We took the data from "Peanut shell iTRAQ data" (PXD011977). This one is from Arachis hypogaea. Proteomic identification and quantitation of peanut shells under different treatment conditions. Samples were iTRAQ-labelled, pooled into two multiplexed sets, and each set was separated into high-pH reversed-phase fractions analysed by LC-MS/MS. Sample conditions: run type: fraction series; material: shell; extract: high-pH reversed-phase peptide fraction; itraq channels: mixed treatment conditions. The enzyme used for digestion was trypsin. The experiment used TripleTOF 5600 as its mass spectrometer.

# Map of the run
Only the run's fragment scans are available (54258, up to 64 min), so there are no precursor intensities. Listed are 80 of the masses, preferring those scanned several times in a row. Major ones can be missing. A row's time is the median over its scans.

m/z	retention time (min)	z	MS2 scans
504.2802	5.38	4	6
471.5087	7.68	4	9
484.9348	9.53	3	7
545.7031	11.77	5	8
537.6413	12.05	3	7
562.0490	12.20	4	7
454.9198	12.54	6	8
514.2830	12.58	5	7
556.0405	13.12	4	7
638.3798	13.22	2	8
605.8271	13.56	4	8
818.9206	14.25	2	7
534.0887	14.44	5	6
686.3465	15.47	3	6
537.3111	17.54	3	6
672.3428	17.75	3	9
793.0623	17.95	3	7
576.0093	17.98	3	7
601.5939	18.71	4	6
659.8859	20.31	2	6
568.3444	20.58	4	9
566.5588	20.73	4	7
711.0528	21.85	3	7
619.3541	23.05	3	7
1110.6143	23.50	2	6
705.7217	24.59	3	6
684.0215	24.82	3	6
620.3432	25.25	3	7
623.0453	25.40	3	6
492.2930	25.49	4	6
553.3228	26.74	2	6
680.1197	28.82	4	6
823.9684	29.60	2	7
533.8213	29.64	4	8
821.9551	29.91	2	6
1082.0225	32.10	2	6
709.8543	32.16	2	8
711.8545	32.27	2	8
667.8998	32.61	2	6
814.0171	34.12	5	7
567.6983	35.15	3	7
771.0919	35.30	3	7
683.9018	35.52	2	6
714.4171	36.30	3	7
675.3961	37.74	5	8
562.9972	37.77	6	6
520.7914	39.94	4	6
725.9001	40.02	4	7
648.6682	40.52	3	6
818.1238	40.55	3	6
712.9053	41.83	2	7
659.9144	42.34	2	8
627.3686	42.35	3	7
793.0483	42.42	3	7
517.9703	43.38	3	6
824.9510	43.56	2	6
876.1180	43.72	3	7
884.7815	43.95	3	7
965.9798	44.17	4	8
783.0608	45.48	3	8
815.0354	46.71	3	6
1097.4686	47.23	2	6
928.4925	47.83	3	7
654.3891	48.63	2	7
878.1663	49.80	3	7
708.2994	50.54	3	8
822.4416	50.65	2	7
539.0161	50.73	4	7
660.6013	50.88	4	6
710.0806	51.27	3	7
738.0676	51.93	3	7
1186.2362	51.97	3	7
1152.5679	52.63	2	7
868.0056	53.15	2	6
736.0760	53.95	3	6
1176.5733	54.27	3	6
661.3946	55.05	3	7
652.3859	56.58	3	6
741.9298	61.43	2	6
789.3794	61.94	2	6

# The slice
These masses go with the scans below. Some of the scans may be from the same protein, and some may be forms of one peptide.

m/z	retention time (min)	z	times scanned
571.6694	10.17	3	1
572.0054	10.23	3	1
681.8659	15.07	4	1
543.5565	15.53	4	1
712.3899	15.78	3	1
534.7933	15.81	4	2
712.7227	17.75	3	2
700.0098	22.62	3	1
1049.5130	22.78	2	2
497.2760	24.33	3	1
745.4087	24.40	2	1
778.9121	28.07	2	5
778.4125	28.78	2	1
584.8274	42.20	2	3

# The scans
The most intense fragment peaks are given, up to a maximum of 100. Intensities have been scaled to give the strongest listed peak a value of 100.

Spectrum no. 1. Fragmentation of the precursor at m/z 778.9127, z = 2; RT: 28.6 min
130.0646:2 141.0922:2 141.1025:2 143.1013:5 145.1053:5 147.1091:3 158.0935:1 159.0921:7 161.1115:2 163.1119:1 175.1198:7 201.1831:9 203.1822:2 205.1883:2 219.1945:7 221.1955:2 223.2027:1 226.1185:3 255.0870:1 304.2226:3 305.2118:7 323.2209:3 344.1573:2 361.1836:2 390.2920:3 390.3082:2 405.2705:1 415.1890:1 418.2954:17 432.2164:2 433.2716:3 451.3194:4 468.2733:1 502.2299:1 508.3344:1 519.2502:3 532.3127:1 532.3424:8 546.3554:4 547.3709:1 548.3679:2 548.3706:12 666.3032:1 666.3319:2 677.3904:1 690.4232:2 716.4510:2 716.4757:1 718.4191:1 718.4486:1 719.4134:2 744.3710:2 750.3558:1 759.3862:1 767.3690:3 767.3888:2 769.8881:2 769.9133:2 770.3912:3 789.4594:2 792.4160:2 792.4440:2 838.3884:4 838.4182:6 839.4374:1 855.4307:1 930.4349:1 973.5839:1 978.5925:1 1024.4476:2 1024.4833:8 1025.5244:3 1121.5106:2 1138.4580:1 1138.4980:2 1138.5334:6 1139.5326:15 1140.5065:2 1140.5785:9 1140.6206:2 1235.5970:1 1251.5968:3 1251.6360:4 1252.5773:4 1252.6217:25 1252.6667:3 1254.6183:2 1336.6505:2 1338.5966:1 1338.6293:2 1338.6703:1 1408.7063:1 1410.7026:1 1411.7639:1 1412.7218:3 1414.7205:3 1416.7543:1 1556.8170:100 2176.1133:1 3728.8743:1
Candidate: [iTRAQ8plex]-LNWATFSAGER picked at isotope +1
Est. probability: 0.99
Runners-up: n/a
Fragment annotation:
175.1198 → y1
361.1836 → y3
432.2164 → y4
519.2502 → y5
666.3319 → y6
767.3690 → y7
838.4182 → y8
1024.4833 → y9
1138.5334 → y10
418.2954 → b1
532.3424 → b2
718.4191 → b3
789.4594 → b4
1252.6667 → b9
158.0935 → y1-NH3
344.1573 → y3-NH3
415.1890 → y4-NH3
502.2299 → y5-NH3
750.3558 → y7-NH3
1121.5106 → y10-NH3
390.3082 → a1
690.4232 → a3
769.8881 → precursor-NH3^2
159.0921 → W immonium
305.2118 → cleaved tag
770.3912 → precursor-NH3^2 13C
1139.5326 → y10 13C

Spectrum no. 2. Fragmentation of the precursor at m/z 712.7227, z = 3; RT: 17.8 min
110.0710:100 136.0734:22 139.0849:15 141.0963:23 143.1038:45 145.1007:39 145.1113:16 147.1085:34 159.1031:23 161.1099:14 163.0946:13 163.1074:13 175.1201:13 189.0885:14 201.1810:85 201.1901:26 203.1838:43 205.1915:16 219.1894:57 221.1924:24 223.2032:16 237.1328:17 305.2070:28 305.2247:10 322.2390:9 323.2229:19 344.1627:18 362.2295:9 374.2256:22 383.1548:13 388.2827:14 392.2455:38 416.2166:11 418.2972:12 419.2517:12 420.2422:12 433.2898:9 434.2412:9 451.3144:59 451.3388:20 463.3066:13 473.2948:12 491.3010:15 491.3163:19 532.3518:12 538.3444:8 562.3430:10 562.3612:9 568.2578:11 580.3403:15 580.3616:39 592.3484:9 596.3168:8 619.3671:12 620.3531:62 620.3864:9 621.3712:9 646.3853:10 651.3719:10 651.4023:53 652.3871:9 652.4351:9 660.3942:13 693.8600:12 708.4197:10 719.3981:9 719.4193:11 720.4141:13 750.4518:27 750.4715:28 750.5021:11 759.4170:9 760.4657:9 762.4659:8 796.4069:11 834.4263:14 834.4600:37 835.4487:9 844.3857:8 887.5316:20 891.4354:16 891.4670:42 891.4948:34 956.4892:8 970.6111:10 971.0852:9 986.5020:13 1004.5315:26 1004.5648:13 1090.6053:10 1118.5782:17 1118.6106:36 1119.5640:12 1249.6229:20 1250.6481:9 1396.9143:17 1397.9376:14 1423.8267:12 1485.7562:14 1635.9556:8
Candidate: [iTRAQ8plex]-SVEVN[Deamidated]GINMHVAEK[iTRAQ8plex]
Est. probability: 0.95
Runners-up: n/a
Fragment annotation:
451.3144 → y1
580.3616 → y2
651.4023 → y3
750.4715 → y4
887.5316 → y5
392.2455 → b1
491.3163 → b2
620.3531 → b3
719.4193 → b4
834.4600 → b5
891.4670 → b6
1004.5648 → b7
1118.6106 → b8
1249.6229 → b9
693.8600 → b10^2
1485.7562 → b11
562.3430 → y2-H2O
473.2948 → b2-H2O
834.4263 → b13-H2O^2
1090.6053 → a8
110.0710 → H immonium

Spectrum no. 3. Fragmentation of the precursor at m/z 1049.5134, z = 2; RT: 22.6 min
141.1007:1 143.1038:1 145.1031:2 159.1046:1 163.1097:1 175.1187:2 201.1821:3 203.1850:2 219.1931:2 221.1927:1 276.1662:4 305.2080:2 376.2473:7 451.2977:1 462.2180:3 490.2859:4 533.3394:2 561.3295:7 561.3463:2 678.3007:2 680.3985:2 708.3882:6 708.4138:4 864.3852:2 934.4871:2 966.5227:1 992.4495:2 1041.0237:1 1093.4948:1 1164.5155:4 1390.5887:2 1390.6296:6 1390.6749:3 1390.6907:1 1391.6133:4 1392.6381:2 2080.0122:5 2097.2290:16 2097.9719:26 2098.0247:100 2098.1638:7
Candidate: [iTRAQ8plex]-ANAFPEATQWSEGETR
Est. probability: 0.99
Runners-up: n/a
Fragment annotation:
175.1187 → y1
276.1662 → y2
678.3007 → y6
864.3852 → y7
992.4495 → y8
1093.4948 → y9
1164.5155 → y10
1390.6296 → y12
376.2473 → b1
490.2859 → b2
561.3295 → b3
708.3882 → b4
934.4871 → b6
533.3394 → a3
680.3985 → a4

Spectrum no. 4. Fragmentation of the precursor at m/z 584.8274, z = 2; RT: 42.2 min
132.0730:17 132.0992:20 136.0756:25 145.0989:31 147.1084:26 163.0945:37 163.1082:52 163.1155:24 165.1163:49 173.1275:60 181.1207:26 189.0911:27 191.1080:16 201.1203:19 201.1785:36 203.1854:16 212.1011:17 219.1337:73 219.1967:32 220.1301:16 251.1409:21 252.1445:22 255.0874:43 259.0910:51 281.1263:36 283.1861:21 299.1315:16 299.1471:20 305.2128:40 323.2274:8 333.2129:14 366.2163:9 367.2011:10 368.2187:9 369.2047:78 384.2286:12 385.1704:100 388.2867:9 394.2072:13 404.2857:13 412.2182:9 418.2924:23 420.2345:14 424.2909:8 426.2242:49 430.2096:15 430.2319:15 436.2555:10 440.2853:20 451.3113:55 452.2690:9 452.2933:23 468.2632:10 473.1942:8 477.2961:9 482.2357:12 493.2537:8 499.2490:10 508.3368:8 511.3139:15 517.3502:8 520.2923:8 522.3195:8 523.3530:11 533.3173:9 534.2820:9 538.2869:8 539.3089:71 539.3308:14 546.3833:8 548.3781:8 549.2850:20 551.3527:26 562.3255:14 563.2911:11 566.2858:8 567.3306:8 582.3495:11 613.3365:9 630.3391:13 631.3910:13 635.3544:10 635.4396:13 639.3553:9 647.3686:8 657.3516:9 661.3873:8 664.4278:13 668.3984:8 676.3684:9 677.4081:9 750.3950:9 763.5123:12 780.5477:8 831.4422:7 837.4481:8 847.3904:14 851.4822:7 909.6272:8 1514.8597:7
Candidate: no reliable match

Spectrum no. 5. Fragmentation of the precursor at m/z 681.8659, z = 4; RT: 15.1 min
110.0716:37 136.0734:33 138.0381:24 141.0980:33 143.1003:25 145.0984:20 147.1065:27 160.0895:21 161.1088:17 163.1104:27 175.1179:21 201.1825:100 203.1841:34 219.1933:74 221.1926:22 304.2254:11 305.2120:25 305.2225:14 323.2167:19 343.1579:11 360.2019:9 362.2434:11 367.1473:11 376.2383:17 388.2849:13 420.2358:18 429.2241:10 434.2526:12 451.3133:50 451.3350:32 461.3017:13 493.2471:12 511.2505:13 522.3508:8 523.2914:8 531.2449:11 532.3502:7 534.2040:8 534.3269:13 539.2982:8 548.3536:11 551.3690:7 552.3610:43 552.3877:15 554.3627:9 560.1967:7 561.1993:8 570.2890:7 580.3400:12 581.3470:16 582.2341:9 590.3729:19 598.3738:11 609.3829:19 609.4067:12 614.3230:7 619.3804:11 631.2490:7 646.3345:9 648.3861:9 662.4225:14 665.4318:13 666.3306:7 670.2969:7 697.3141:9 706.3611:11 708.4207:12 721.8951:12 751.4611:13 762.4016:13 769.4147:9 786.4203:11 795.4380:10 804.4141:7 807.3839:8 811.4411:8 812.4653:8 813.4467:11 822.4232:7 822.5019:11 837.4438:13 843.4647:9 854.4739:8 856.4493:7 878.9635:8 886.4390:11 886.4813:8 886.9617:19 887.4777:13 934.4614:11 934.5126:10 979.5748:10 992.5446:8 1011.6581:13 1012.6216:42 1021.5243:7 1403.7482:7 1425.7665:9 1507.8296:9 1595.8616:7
Candidate: [iTRAQ8plex]-FQK[iTRAQ8plex]PGEM[Oxidation]EAEMAAAGTK[iTRAQ8plex]
Est. probability: 0.98
Runners-up: n/a
Fragment annotation:
451.3133 → y1
552.3610 → y2
609.3829 → y3
751.4611 → y5
376.2383 → y5^2
822.5019 → y6
580.3400 → b2
1012.6216 → b3
648.3861 → b6^2
721.8951 → b7^2
786.4203 → b8^2
662.4225 → y4-H2O
1425.7665 → b7-NH3
1507.8296 → b8-CH4SO
305.2120 → cleaved tag

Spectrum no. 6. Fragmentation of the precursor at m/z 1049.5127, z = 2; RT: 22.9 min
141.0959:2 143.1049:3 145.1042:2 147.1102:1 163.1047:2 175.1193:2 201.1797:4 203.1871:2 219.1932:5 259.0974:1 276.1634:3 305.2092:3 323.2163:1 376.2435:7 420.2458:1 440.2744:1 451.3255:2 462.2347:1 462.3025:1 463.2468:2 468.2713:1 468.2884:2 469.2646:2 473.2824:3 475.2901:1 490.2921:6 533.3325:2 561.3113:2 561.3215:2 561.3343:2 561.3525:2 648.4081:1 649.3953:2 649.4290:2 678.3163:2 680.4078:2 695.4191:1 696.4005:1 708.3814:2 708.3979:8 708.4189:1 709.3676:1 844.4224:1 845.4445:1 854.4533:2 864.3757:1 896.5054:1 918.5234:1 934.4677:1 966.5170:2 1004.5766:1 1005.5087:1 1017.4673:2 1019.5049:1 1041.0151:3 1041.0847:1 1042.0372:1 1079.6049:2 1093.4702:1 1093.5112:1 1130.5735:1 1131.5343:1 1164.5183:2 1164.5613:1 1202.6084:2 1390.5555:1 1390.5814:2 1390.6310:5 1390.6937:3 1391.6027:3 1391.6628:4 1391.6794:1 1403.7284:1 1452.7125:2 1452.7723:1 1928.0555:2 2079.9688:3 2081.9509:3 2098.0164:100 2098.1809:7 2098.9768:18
The same precursor as scan 3 and at about the same time. Shared peaks include that scan's b4, y1, y2, y6, y7, y9, y10 and y12.
Candidate: [iTRAQ8plex]-ANAFPEATQWSEGETR
Est. probability: 0.99
Runners-up: n/a
Fragment annotation:
175.1193 → y1
276.1634 → y2
462.2347 → y4
678.3163 → y6
864.3757 → y7
1093.5112 → y9
1164.5183 → y10
1390.6310 → y12
376.2435 → b1
490.2921 → b2
561.3343 → b3
708.3979 → b4
462.3025 → a2
533.3325 → a3
680.4078 → a4
1041.0151 → precursor-NH3^2
2098.0164 → precursor
Further peaks fit a co-eluting peptide: [iTRAQ8plex]-YLNEAALGDANADAINR, 2+, precursor 1048.04. Ions: y4 473.2824, y8 844.4224, b6 966.5170, b7 1079.6049

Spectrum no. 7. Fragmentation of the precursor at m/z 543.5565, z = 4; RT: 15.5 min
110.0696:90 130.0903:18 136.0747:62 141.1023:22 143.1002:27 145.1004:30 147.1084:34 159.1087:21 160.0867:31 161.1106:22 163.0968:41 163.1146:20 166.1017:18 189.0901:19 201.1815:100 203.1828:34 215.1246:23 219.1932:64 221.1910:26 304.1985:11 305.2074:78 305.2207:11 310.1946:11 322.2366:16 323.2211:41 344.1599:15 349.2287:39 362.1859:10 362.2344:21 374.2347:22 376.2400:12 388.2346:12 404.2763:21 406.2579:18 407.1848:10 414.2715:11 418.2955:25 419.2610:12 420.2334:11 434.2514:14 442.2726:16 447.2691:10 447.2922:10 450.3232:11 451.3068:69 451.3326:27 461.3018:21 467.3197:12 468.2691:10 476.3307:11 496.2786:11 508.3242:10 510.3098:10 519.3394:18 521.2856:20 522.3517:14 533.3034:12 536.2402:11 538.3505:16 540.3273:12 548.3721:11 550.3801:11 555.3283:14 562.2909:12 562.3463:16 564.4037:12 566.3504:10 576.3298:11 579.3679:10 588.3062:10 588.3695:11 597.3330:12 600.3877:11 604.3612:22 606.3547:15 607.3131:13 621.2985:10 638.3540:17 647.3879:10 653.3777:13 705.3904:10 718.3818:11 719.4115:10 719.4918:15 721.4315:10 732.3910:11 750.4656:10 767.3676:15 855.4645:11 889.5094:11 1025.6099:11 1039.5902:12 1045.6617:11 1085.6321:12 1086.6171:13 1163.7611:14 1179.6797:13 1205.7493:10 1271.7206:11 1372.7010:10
Candidate: unassigned

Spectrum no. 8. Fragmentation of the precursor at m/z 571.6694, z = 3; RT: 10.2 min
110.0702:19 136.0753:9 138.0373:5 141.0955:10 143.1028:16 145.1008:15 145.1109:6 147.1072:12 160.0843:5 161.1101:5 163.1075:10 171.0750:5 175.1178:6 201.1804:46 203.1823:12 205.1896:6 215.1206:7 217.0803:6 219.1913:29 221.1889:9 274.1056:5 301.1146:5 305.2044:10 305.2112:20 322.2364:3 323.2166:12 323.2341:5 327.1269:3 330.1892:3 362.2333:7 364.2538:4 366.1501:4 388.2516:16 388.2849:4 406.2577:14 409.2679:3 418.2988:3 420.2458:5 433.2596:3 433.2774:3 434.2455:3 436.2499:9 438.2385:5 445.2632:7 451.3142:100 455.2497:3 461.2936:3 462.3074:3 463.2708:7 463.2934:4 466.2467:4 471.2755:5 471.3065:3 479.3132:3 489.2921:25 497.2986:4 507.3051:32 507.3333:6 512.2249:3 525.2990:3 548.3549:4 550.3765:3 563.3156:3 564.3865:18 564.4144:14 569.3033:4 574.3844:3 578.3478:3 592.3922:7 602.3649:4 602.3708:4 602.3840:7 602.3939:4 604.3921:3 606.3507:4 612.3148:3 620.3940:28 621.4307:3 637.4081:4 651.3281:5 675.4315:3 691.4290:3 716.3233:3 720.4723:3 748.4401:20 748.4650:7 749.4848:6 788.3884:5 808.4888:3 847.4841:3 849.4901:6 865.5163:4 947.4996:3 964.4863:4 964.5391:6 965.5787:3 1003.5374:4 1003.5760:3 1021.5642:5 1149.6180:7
Candidate: [iTRAQ8plex]-TTLQTDGQLK[iTRAQ8plex]
Est. probability: 0.99
Runners-up: n/a
Fragment annotation:
451.3142 → y1
749.4848 → y4
406.2577 → b1
507.3051 → b2
620.3940 → b3
748.4401 → b4
849.4901 → b5
964.5391 → b6
1021.5642 → b7
1149.6180 → b8
675.4315 → y3-NH3
847.4841 → y5-NH3
489.2921 → b2-H2O
602.3840 → b3-H2O
947.4996 → b6-NH3
1003.5374 → b7-H2O
479.3132 → a2
592.3922 → a3
274.1056 → int. TDG
301.1146 → int. DGQ
305.2112 → cleaved tag

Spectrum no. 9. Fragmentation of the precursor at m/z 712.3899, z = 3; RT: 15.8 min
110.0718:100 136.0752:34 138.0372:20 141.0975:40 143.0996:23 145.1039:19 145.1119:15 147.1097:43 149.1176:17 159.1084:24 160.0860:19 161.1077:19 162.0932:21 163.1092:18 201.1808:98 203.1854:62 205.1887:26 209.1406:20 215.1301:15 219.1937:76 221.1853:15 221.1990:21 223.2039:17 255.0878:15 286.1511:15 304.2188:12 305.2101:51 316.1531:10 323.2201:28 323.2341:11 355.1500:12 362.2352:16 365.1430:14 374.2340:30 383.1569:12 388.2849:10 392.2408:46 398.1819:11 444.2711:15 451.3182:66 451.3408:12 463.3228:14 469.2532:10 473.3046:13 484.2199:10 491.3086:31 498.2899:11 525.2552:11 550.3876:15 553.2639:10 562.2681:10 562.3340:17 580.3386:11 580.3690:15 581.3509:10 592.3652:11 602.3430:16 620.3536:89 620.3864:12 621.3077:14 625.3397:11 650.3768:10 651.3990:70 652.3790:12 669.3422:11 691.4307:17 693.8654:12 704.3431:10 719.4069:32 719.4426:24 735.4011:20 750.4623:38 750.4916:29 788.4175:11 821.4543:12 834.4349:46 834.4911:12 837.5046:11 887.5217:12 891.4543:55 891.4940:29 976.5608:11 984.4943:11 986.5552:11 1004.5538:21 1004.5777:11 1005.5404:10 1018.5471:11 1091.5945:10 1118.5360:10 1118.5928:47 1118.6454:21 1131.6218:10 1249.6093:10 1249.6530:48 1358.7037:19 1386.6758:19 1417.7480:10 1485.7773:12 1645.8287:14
Relative to scan 2, the neutral mass is about 1.00 Da lighter. Shared peaks include scan 2's b1, b2, b3, y1, y2, y3, y4 and y5.
Candidate: [iTRAQ8plex]-SVEVNGINMHVAEK[iTRAQ8plex]
Est. probability: 0.99
Runners-up: n/a
Fragment annotation:
451.3182 → y1
580.3690 → y2
651.3990 → y3
750.4623 → y4
887.5217 → y5
444.2711 → y5^2
1018.5471 → y6
392.2408 → b1
491.3086 → b2
620.3536 → b3
473.3046 → b2-H2O
602.3430 → b3-H2O
986.5552 → b7-NH3
834.4349 → b13-NH3^2
463.3228 → a2
592.3652 → a3
110.0718 → H immonium
305.2101 → cleaved tag

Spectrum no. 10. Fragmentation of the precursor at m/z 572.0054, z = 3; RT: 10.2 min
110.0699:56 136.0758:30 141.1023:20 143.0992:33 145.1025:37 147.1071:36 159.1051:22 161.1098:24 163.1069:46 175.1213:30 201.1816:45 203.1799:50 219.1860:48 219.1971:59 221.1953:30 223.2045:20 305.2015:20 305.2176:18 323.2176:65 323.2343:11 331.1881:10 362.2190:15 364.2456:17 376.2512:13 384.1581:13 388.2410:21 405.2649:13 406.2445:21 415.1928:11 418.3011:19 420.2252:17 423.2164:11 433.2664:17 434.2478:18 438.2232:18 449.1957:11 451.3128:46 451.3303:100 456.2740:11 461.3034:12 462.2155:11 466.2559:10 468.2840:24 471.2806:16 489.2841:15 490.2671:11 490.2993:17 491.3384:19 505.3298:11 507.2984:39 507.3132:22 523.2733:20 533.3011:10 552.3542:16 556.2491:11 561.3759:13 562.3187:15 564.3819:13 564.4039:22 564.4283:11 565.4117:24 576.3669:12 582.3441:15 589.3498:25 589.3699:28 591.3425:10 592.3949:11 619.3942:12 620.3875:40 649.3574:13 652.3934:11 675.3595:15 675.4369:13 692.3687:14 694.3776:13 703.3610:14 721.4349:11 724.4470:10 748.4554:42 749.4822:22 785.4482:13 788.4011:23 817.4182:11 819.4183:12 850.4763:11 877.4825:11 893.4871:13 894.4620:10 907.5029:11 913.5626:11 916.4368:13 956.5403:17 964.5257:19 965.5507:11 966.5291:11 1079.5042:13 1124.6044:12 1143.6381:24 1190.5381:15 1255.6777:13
Candidate: [iTRAQ8plex]-TTLQTDGQLK[iTRAQ8plex] picked at isotope +1
Est. probability: 0.75
Runners-up: none of these (0.25)
Fragment annotation:
451.3128 → y1
564.4039 → y2
749.4822 → y4
965.5507 → y6
507.3132 → b2
620.3875 → b3
748.4554 → b4
964.5257 → b6
675.4369 → y3-NH3
592.3949 → a3
565.4117 → y2 13C

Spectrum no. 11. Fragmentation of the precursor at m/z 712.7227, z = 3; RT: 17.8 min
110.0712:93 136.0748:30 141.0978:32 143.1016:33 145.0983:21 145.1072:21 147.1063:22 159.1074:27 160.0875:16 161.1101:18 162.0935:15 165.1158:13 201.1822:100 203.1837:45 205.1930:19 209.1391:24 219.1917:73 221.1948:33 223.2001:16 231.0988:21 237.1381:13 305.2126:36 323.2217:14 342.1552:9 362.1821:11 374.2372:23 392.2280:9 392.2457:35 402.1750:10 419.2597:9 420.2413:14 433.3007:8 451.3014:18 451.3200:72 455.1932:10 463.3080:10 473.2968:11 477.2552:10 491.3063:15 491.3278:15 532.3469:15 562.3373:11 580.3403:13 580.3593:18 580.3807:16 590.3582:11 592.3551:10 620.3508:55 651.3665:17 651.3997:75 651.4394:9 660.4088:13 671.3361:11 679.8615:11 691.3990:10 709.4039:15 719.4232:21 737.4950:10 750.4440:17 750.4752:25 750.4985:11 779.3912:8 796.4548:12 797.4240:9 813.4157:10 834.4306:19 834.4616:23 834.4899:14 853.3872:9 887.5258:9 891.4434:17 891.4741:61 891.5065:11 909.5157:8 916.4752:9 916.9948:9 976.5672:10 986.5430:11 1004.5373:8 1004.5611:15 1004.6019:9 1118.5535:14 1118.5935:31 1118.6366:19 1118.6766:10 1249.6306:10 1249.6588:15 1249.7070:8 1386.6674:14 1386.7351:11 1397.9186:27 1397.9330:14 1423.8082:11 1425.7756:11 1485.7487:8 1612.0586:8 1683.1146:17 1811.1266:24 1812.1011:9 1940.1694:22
Same precursor as scan 2 and at about the same time. Shared peaks include that scan's b8, b9, b11, y1, y2, y3, y4 and y5.
Candidate: [iTRAQ8plex]-SVEVN[Deamidated]GINMHVAEK[iTRAQ8plex]
Est. probability: 0.99
Runners-up: n/a
Fragment annotation:
451.3200 → y1
580.3593 → y2
651.3997 → y3
750.4752 → y4
887.5258 → y5
392.2457 → b1
491.3063 → b2
620.3508 → b3
719.4232 → b4
834.4616 → b5
891.4741 → b6
1004.5611 → b7
1118.5935 → b8
1249.6306 → b9
1485.7487 → b11
473.2968 → b2-H2O
986.5430 → b7-H2O
834.4306 → b13-H2O^2
592.3551 → a3
976.5672 → a7
110.0712 → H immonium
305.2126 → cleaved tag

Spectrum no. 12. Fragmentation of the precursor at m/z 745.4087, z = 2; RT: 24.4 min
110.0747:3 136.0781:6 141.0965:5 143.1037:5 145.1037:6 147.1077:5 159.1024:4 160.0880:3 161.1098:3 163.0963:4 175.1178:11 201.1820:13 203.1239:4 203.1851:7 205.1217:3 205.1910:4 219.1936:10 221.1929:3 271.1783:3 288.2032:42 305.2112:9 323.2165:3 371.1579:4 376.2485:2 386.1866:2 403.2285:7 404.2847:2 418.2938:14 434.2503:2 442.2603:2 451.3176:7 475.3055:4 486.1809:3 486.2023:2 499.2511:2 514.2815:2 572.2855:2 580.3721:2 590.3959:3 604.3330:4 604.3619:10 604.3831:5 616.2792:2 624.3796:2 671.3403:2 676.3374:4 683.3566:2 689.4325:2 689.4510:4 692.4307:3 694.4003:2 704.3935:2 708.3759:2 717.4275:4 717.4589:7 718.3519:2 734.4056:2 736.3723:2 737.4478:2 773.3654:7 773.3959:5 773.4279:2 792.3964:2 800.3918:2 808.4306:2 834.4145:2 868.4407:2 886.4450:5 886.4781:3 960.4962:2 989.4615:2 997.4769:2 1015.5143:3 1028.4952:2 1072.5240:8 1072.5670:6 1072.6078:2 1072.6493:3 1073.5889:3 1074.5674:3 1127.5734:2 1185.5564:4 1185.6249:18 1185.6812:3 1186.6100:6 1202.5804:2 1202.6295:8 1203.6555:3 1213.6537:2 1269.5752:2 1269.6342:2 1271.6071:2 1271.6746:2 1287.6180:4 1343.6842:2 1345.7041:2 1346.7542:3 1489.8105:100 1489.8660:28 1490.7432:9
Candidate: [iTRAQ8plex]-LGELPGTDDLR
Est. probability: 0.99
Runners-up: n/a
Fragment annotation:
175.1178 → y1
288.2032 → y2
403.2285 → y3
676.3374 → y6
773.3654 → y7
886.4781 → y8
1015.5143 → y9
1072.5240 → y10
418.2938 → b1
604.3619 → b3
717.4589 → b4
1202.6295 → b9
271.1783 → y2-NH3
868.4407 → y8-H2O
997.4769 → y9-H2O
499.2511 → y9-H2O^2
689.4510 → a4
1489.8105 → precursor
371.1579 → int. PGTD
486.1809 → int. PGTDD
305.2112 → cleaved tag

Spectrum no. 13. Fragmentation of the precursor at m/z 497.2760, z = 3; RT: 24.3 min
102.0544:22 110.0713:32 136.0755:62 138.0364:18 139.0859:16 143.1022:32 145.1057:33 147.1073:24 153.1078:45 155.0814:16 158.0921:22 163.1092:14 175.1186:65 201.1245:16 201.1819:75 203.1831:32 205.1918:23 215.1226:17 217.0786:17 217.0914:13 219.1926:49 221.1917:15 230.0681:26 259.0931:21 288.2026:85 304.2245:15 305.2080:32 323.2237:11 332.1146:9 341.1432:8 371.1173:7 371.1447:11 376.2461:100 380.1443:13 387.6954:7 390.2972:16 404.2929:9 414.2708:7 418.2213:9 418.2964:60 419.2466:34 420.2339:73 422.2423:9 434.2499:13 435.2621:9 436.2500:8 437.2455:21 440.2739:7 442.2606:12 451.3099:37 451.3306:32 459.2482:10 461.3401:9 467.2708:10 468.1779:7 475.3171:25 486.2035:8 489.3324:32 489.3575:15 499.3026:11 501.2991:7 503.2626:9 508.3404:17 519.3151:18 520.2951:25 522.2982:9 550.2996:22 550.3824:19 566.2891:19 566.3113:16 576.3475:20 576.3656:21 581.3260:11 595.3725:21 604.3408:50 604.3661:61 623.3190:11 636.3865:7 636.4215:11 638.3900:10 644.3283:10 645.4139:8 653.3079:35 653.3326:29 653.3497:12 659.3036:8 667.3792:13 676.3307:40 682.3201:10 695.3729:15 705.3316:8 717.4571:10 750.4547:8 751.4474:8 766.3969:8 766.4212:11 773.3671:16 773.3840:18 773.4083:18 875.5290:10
Same neutral mass as scan 12, in a different charge state and at about the same time. Recurring here: scan 12's b1, b3, b4, y1, y2 and y6.
Candidate: [iTRAQ8plex]-LGELPGTDDLR
Est. probability: 0.99
Runners-up: n/a
Fragment annotation:
175.1186 → y1
288.2026 → y2
676.3307 → y6
773.3840 → y7
418.2964 → b1
475.3171 → b2
604.3661 → b3
717.4571 → b4
158.0921 → y1-NH3
659.3036 → y6-NH3
390.2972 → a1
576.3656 → a3
102.0544 → E immonium

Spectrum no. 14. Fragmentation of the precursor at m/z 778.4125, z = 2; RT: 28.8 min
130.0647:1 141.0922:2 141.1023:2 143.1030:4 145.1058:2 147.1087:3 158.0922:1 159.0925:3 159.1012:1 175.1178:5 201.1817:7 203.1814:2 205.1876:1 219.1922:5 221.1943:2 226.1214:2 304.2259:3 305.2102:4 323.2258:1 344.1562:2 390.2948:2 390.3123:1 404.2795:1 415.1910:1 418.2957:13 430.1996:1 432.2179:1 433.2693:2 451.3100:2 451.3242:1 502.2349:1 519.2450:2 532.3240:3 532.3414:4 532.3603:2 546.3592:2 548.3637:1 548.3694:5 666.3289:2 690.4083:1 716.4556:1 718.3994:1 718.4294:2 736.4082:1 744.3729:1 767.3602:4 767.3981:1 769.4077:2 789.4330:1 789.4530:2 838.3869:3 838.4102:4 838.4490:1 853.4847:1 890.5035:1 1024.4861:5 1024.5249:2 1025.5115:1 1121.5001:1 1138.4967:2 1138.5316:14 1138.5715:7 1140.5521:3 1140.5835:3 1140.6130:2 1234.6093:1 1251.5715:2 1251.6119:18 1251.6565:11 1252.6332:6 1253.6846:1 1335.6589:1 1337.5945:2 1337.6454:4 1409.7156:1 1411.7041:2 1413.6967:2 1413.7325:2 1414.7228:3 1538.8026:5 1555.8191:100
Candidate: [iTRAQ8plex]-LNWATFSAGER
Est. probability: 0.99
Runners-up: n/a
Fragment annotation:
175.1178 → y1
432.2179 → y4
519.2450 → y5
666.3289 → y6
767.3602 → y7
838.4102 → y8
1024.4861 → y9
1138.5316 → y10
418.2957 → b1
532.3414 → b2
718.4294 → b3
789.4530 → b4
890.5035 → b5
158.0922 → y1-NH3
344.1562 → y3-NH3
415.1910 → y4-NH3
502.2349 → y5-NH3
1121.5001 → y10-NH3
390.2948 → a1
769.4077 → precursor-H2O^2
1555.8191 → precursor
159.0925 → W immonium
305.2102 → cleaved tag

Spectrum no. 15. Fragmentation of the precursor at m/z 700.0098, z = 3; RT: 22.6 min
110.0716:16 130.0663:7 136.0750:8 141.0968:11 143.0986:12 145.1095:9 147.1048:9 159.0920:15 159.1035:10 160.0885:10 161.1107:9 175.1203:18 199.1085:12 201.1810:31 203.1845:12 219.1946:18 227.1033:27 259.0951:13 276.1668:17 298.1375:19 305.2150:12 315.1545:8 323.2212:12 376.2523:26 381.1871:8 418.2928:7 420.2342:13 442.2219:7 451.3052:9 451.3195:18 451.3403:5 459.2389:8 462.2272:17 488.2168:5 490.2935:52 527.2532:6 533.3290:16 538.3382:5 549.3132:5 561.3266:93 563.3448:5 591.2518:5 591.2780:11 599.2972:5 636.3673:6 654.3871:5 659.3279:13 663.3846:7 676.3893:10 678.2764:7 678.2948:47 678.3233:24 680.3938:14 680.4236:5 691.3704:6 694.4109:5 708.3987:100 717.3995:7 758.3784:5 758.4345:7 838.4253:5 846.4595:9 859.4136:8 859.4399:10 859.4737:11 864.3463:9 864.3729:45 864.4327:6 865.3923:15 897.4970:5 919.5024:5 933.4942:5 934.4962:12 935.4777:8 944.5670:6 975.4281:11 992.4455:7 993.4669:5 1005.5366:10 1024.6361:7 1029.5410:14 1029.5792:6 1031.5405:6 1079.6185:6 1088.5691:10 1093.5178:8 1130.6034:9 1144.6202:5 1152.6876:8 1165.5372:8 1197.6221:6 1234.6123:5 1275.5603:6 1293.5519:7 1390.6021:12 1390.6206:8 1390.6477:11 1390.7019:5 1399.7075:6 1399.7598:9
Same neutral mass as scan 6, in a different charge state and at about the same time. Recurring here: scan 6's b2, b3, b4, y1, y2, y4, y7 and y12.
Candidate: [iTRAQ8plex]-ANAFPEATQWSEGETR
Est. probability: 0.99
Runners-up: n/a
Fragment annotation:
175.1203 → y1
276.1668 → y2
462.2272 → y4
591.2780 → y5
678.2948 → y6
864.3729 → y7
992.4455 → y8
1293.5519 → y11
1390.6206 → y12
376.2523 → b1
490.2935 → b2
561.3266 → b3
708.3987 → b4
934.4962 → b6
1005.5366 → b7
1234.6123 → b9
975.4281 → y8-NH3
488.2168 → y8-NH3^2
1275.5603 → y11-H2O
691.3704 → b4-NH3
1088.5691 → b8-H2O
533.3290 → a3
199.1085 → int. PE-CO
227.1033 → int. PE
298.1375 → int. PEA
159.0920 → W immonium
305.2150 → cleaved tag

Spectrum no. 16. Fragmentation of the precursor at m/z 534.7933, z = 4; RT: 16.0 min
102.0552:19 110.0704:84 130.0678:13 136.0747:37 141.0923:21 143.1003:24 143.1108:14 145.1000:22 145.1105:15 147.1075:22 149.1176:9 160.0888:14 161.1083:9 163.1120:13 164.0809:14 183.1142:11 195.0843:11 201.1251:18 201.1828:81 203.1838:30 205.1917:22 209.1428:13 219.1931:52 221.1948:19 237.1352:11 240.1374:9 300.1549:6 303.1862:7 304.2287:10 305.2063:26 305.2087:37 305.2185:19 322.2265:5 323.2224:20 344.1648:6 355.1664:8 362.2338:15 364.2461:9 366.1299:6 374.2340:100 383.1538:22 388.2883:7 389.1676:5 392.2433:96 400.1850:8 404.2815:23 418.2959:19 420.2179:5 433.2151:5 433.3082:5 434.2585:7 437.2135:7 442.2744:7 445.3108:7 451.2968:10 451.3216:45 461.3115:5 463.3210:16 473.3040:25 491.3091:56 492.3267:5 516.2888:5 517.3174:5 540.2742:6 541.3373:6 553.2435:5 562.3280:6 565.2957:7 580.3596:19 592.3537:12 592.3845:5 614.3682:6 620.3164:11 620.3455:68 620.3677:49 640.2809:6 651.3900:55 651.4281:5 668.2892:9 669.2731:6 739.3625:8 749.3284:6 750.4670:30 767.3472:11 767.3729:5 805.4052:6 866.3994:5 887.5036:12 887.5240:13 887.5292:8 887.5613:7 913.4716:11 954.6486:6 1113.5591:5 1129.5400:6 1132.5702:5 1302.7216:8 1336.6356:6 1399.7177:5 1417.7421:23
The same neutral mass as scan 2, at another charge, but 2 min earlier. Shared peaks include scan 2's b1, b2, b3, y1, y2, y3, y4 and y5.
Candidate: [iTRAQ8plex]-SVEVN[Deamidated]GINMHVAEK[iTRAQ8plex]
Est. probability: 0.80
Runners-up: [iTRAQ8plex]-SVEVNGIN[Deamidated]MHVAEK[iTRAQ8plex] (0.05)
Fragment annotation under the best match:
451.3216 → y1
580.3596 → y2
651.3900 → y3
750.4670 → y4
887.5240 → y5
1302.7216 → y9
1417.7421 → y10
392.2433 → b1
491.3091 → b2
620.3455 → b3
433.3082 → y1-H2O
1399.7177 → y10-H2O
473.3040 → b2-H2O
364.2461 → a1
463.3210 → a2
592.3537 → a3
300.1549 → int. VAE
400.1850 → int. N[Deamidated]GIN
437.2135 → int. HVAE
102.0552 → E immonium
110.0704 → H immonium

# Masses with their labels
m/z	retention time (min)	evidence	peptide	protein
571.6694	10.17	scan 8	[iTRAQ8plex]-TTLQTDGQLK[iTRAQ8plex]	glutamate synthase (NADH) (A0A445CAS1)
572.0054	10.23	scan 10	[iTRAQ8plex]-TTLQTDGQLK[iTRAQ8plex] picked at isotope +1 (uncertain)	glutamate synthase (NADH) (A0A445CAS1), if the peptide is right
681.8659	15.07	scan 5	[iTRAQ8plex]-FQK[iTRAQ8plex]PGEM[Oxidation]EAEMAAAGTK[iTRAQ8plex]	soluble epoxide hydrolase (A0A444YJW9)
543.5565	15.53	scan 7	not assigned	-
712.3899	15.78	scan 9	[iTRAQ8plex]-SVEVNGINMHVAEK[iTRAQ8plex]	soluble epoxide hydrolase (A0A444YJW9)
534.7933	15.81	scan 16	[iTRAQ8plex]-SVEVN[Deamidated]GINMHVAEK[iTRAQ8plex] (uncertain)	soluble epoxide hydrolase (A0A444YJW9)
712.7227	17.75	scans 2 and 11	[iTRAQ8plex]-SVEVN[Deamidated]GINMHVAEK[iTRAQ8plex]	soluble epoxide hydrolase (A0A444YJW9)
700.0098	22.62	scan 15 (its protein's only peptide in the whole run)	[iTRAQ8plex]-ANAFPEATQWSEGETR	Anthranilate phosphoribosyltransferase (A0A444ZVD6) (rests on one peptide)
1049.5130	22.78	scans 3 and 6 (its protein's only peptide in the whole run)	[iTRAQ8plex]-ANAFPEATQWSEGETR	Anthranilate phosphoribosyltransferase (A0A444ZVD6) (rests on one peptide)
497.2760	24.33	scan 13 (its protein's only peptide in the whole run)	[iTRAQ8plex]-LGELPGTDDLR	BZIP domain-containing protein (A0A444WVI3) (rests on one peptide)
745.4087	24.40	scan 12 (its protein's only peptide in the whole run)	[iTRAQ8plex]-LGELPGTDDLR	BZIP domain-containing protein (A0A444WVI3) (rests on one peptide)
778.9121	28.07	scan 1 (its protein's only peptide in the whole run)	[iTRAQ8plex]-LNWATFSAGER picked at isotope +1	RRM domain-containing protein (A0A445ELG4) (rests on one peptide)
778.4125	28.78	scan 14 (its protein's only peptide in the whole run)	[iTRAQ8plex]-LNWATFSAGER	RRM domain-containing protein (A0A445ELG4) (rests on one peptide)
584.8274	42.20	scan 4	not assigned	-

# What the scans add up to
- Scans 2, 5, 9, 11 and 16: 2 peptides of soluble epoxide hydrolase (Ahy_B06g080999, A0A444YJW9). These scans cover residues 154-170 and 337-350 of its 644 residues.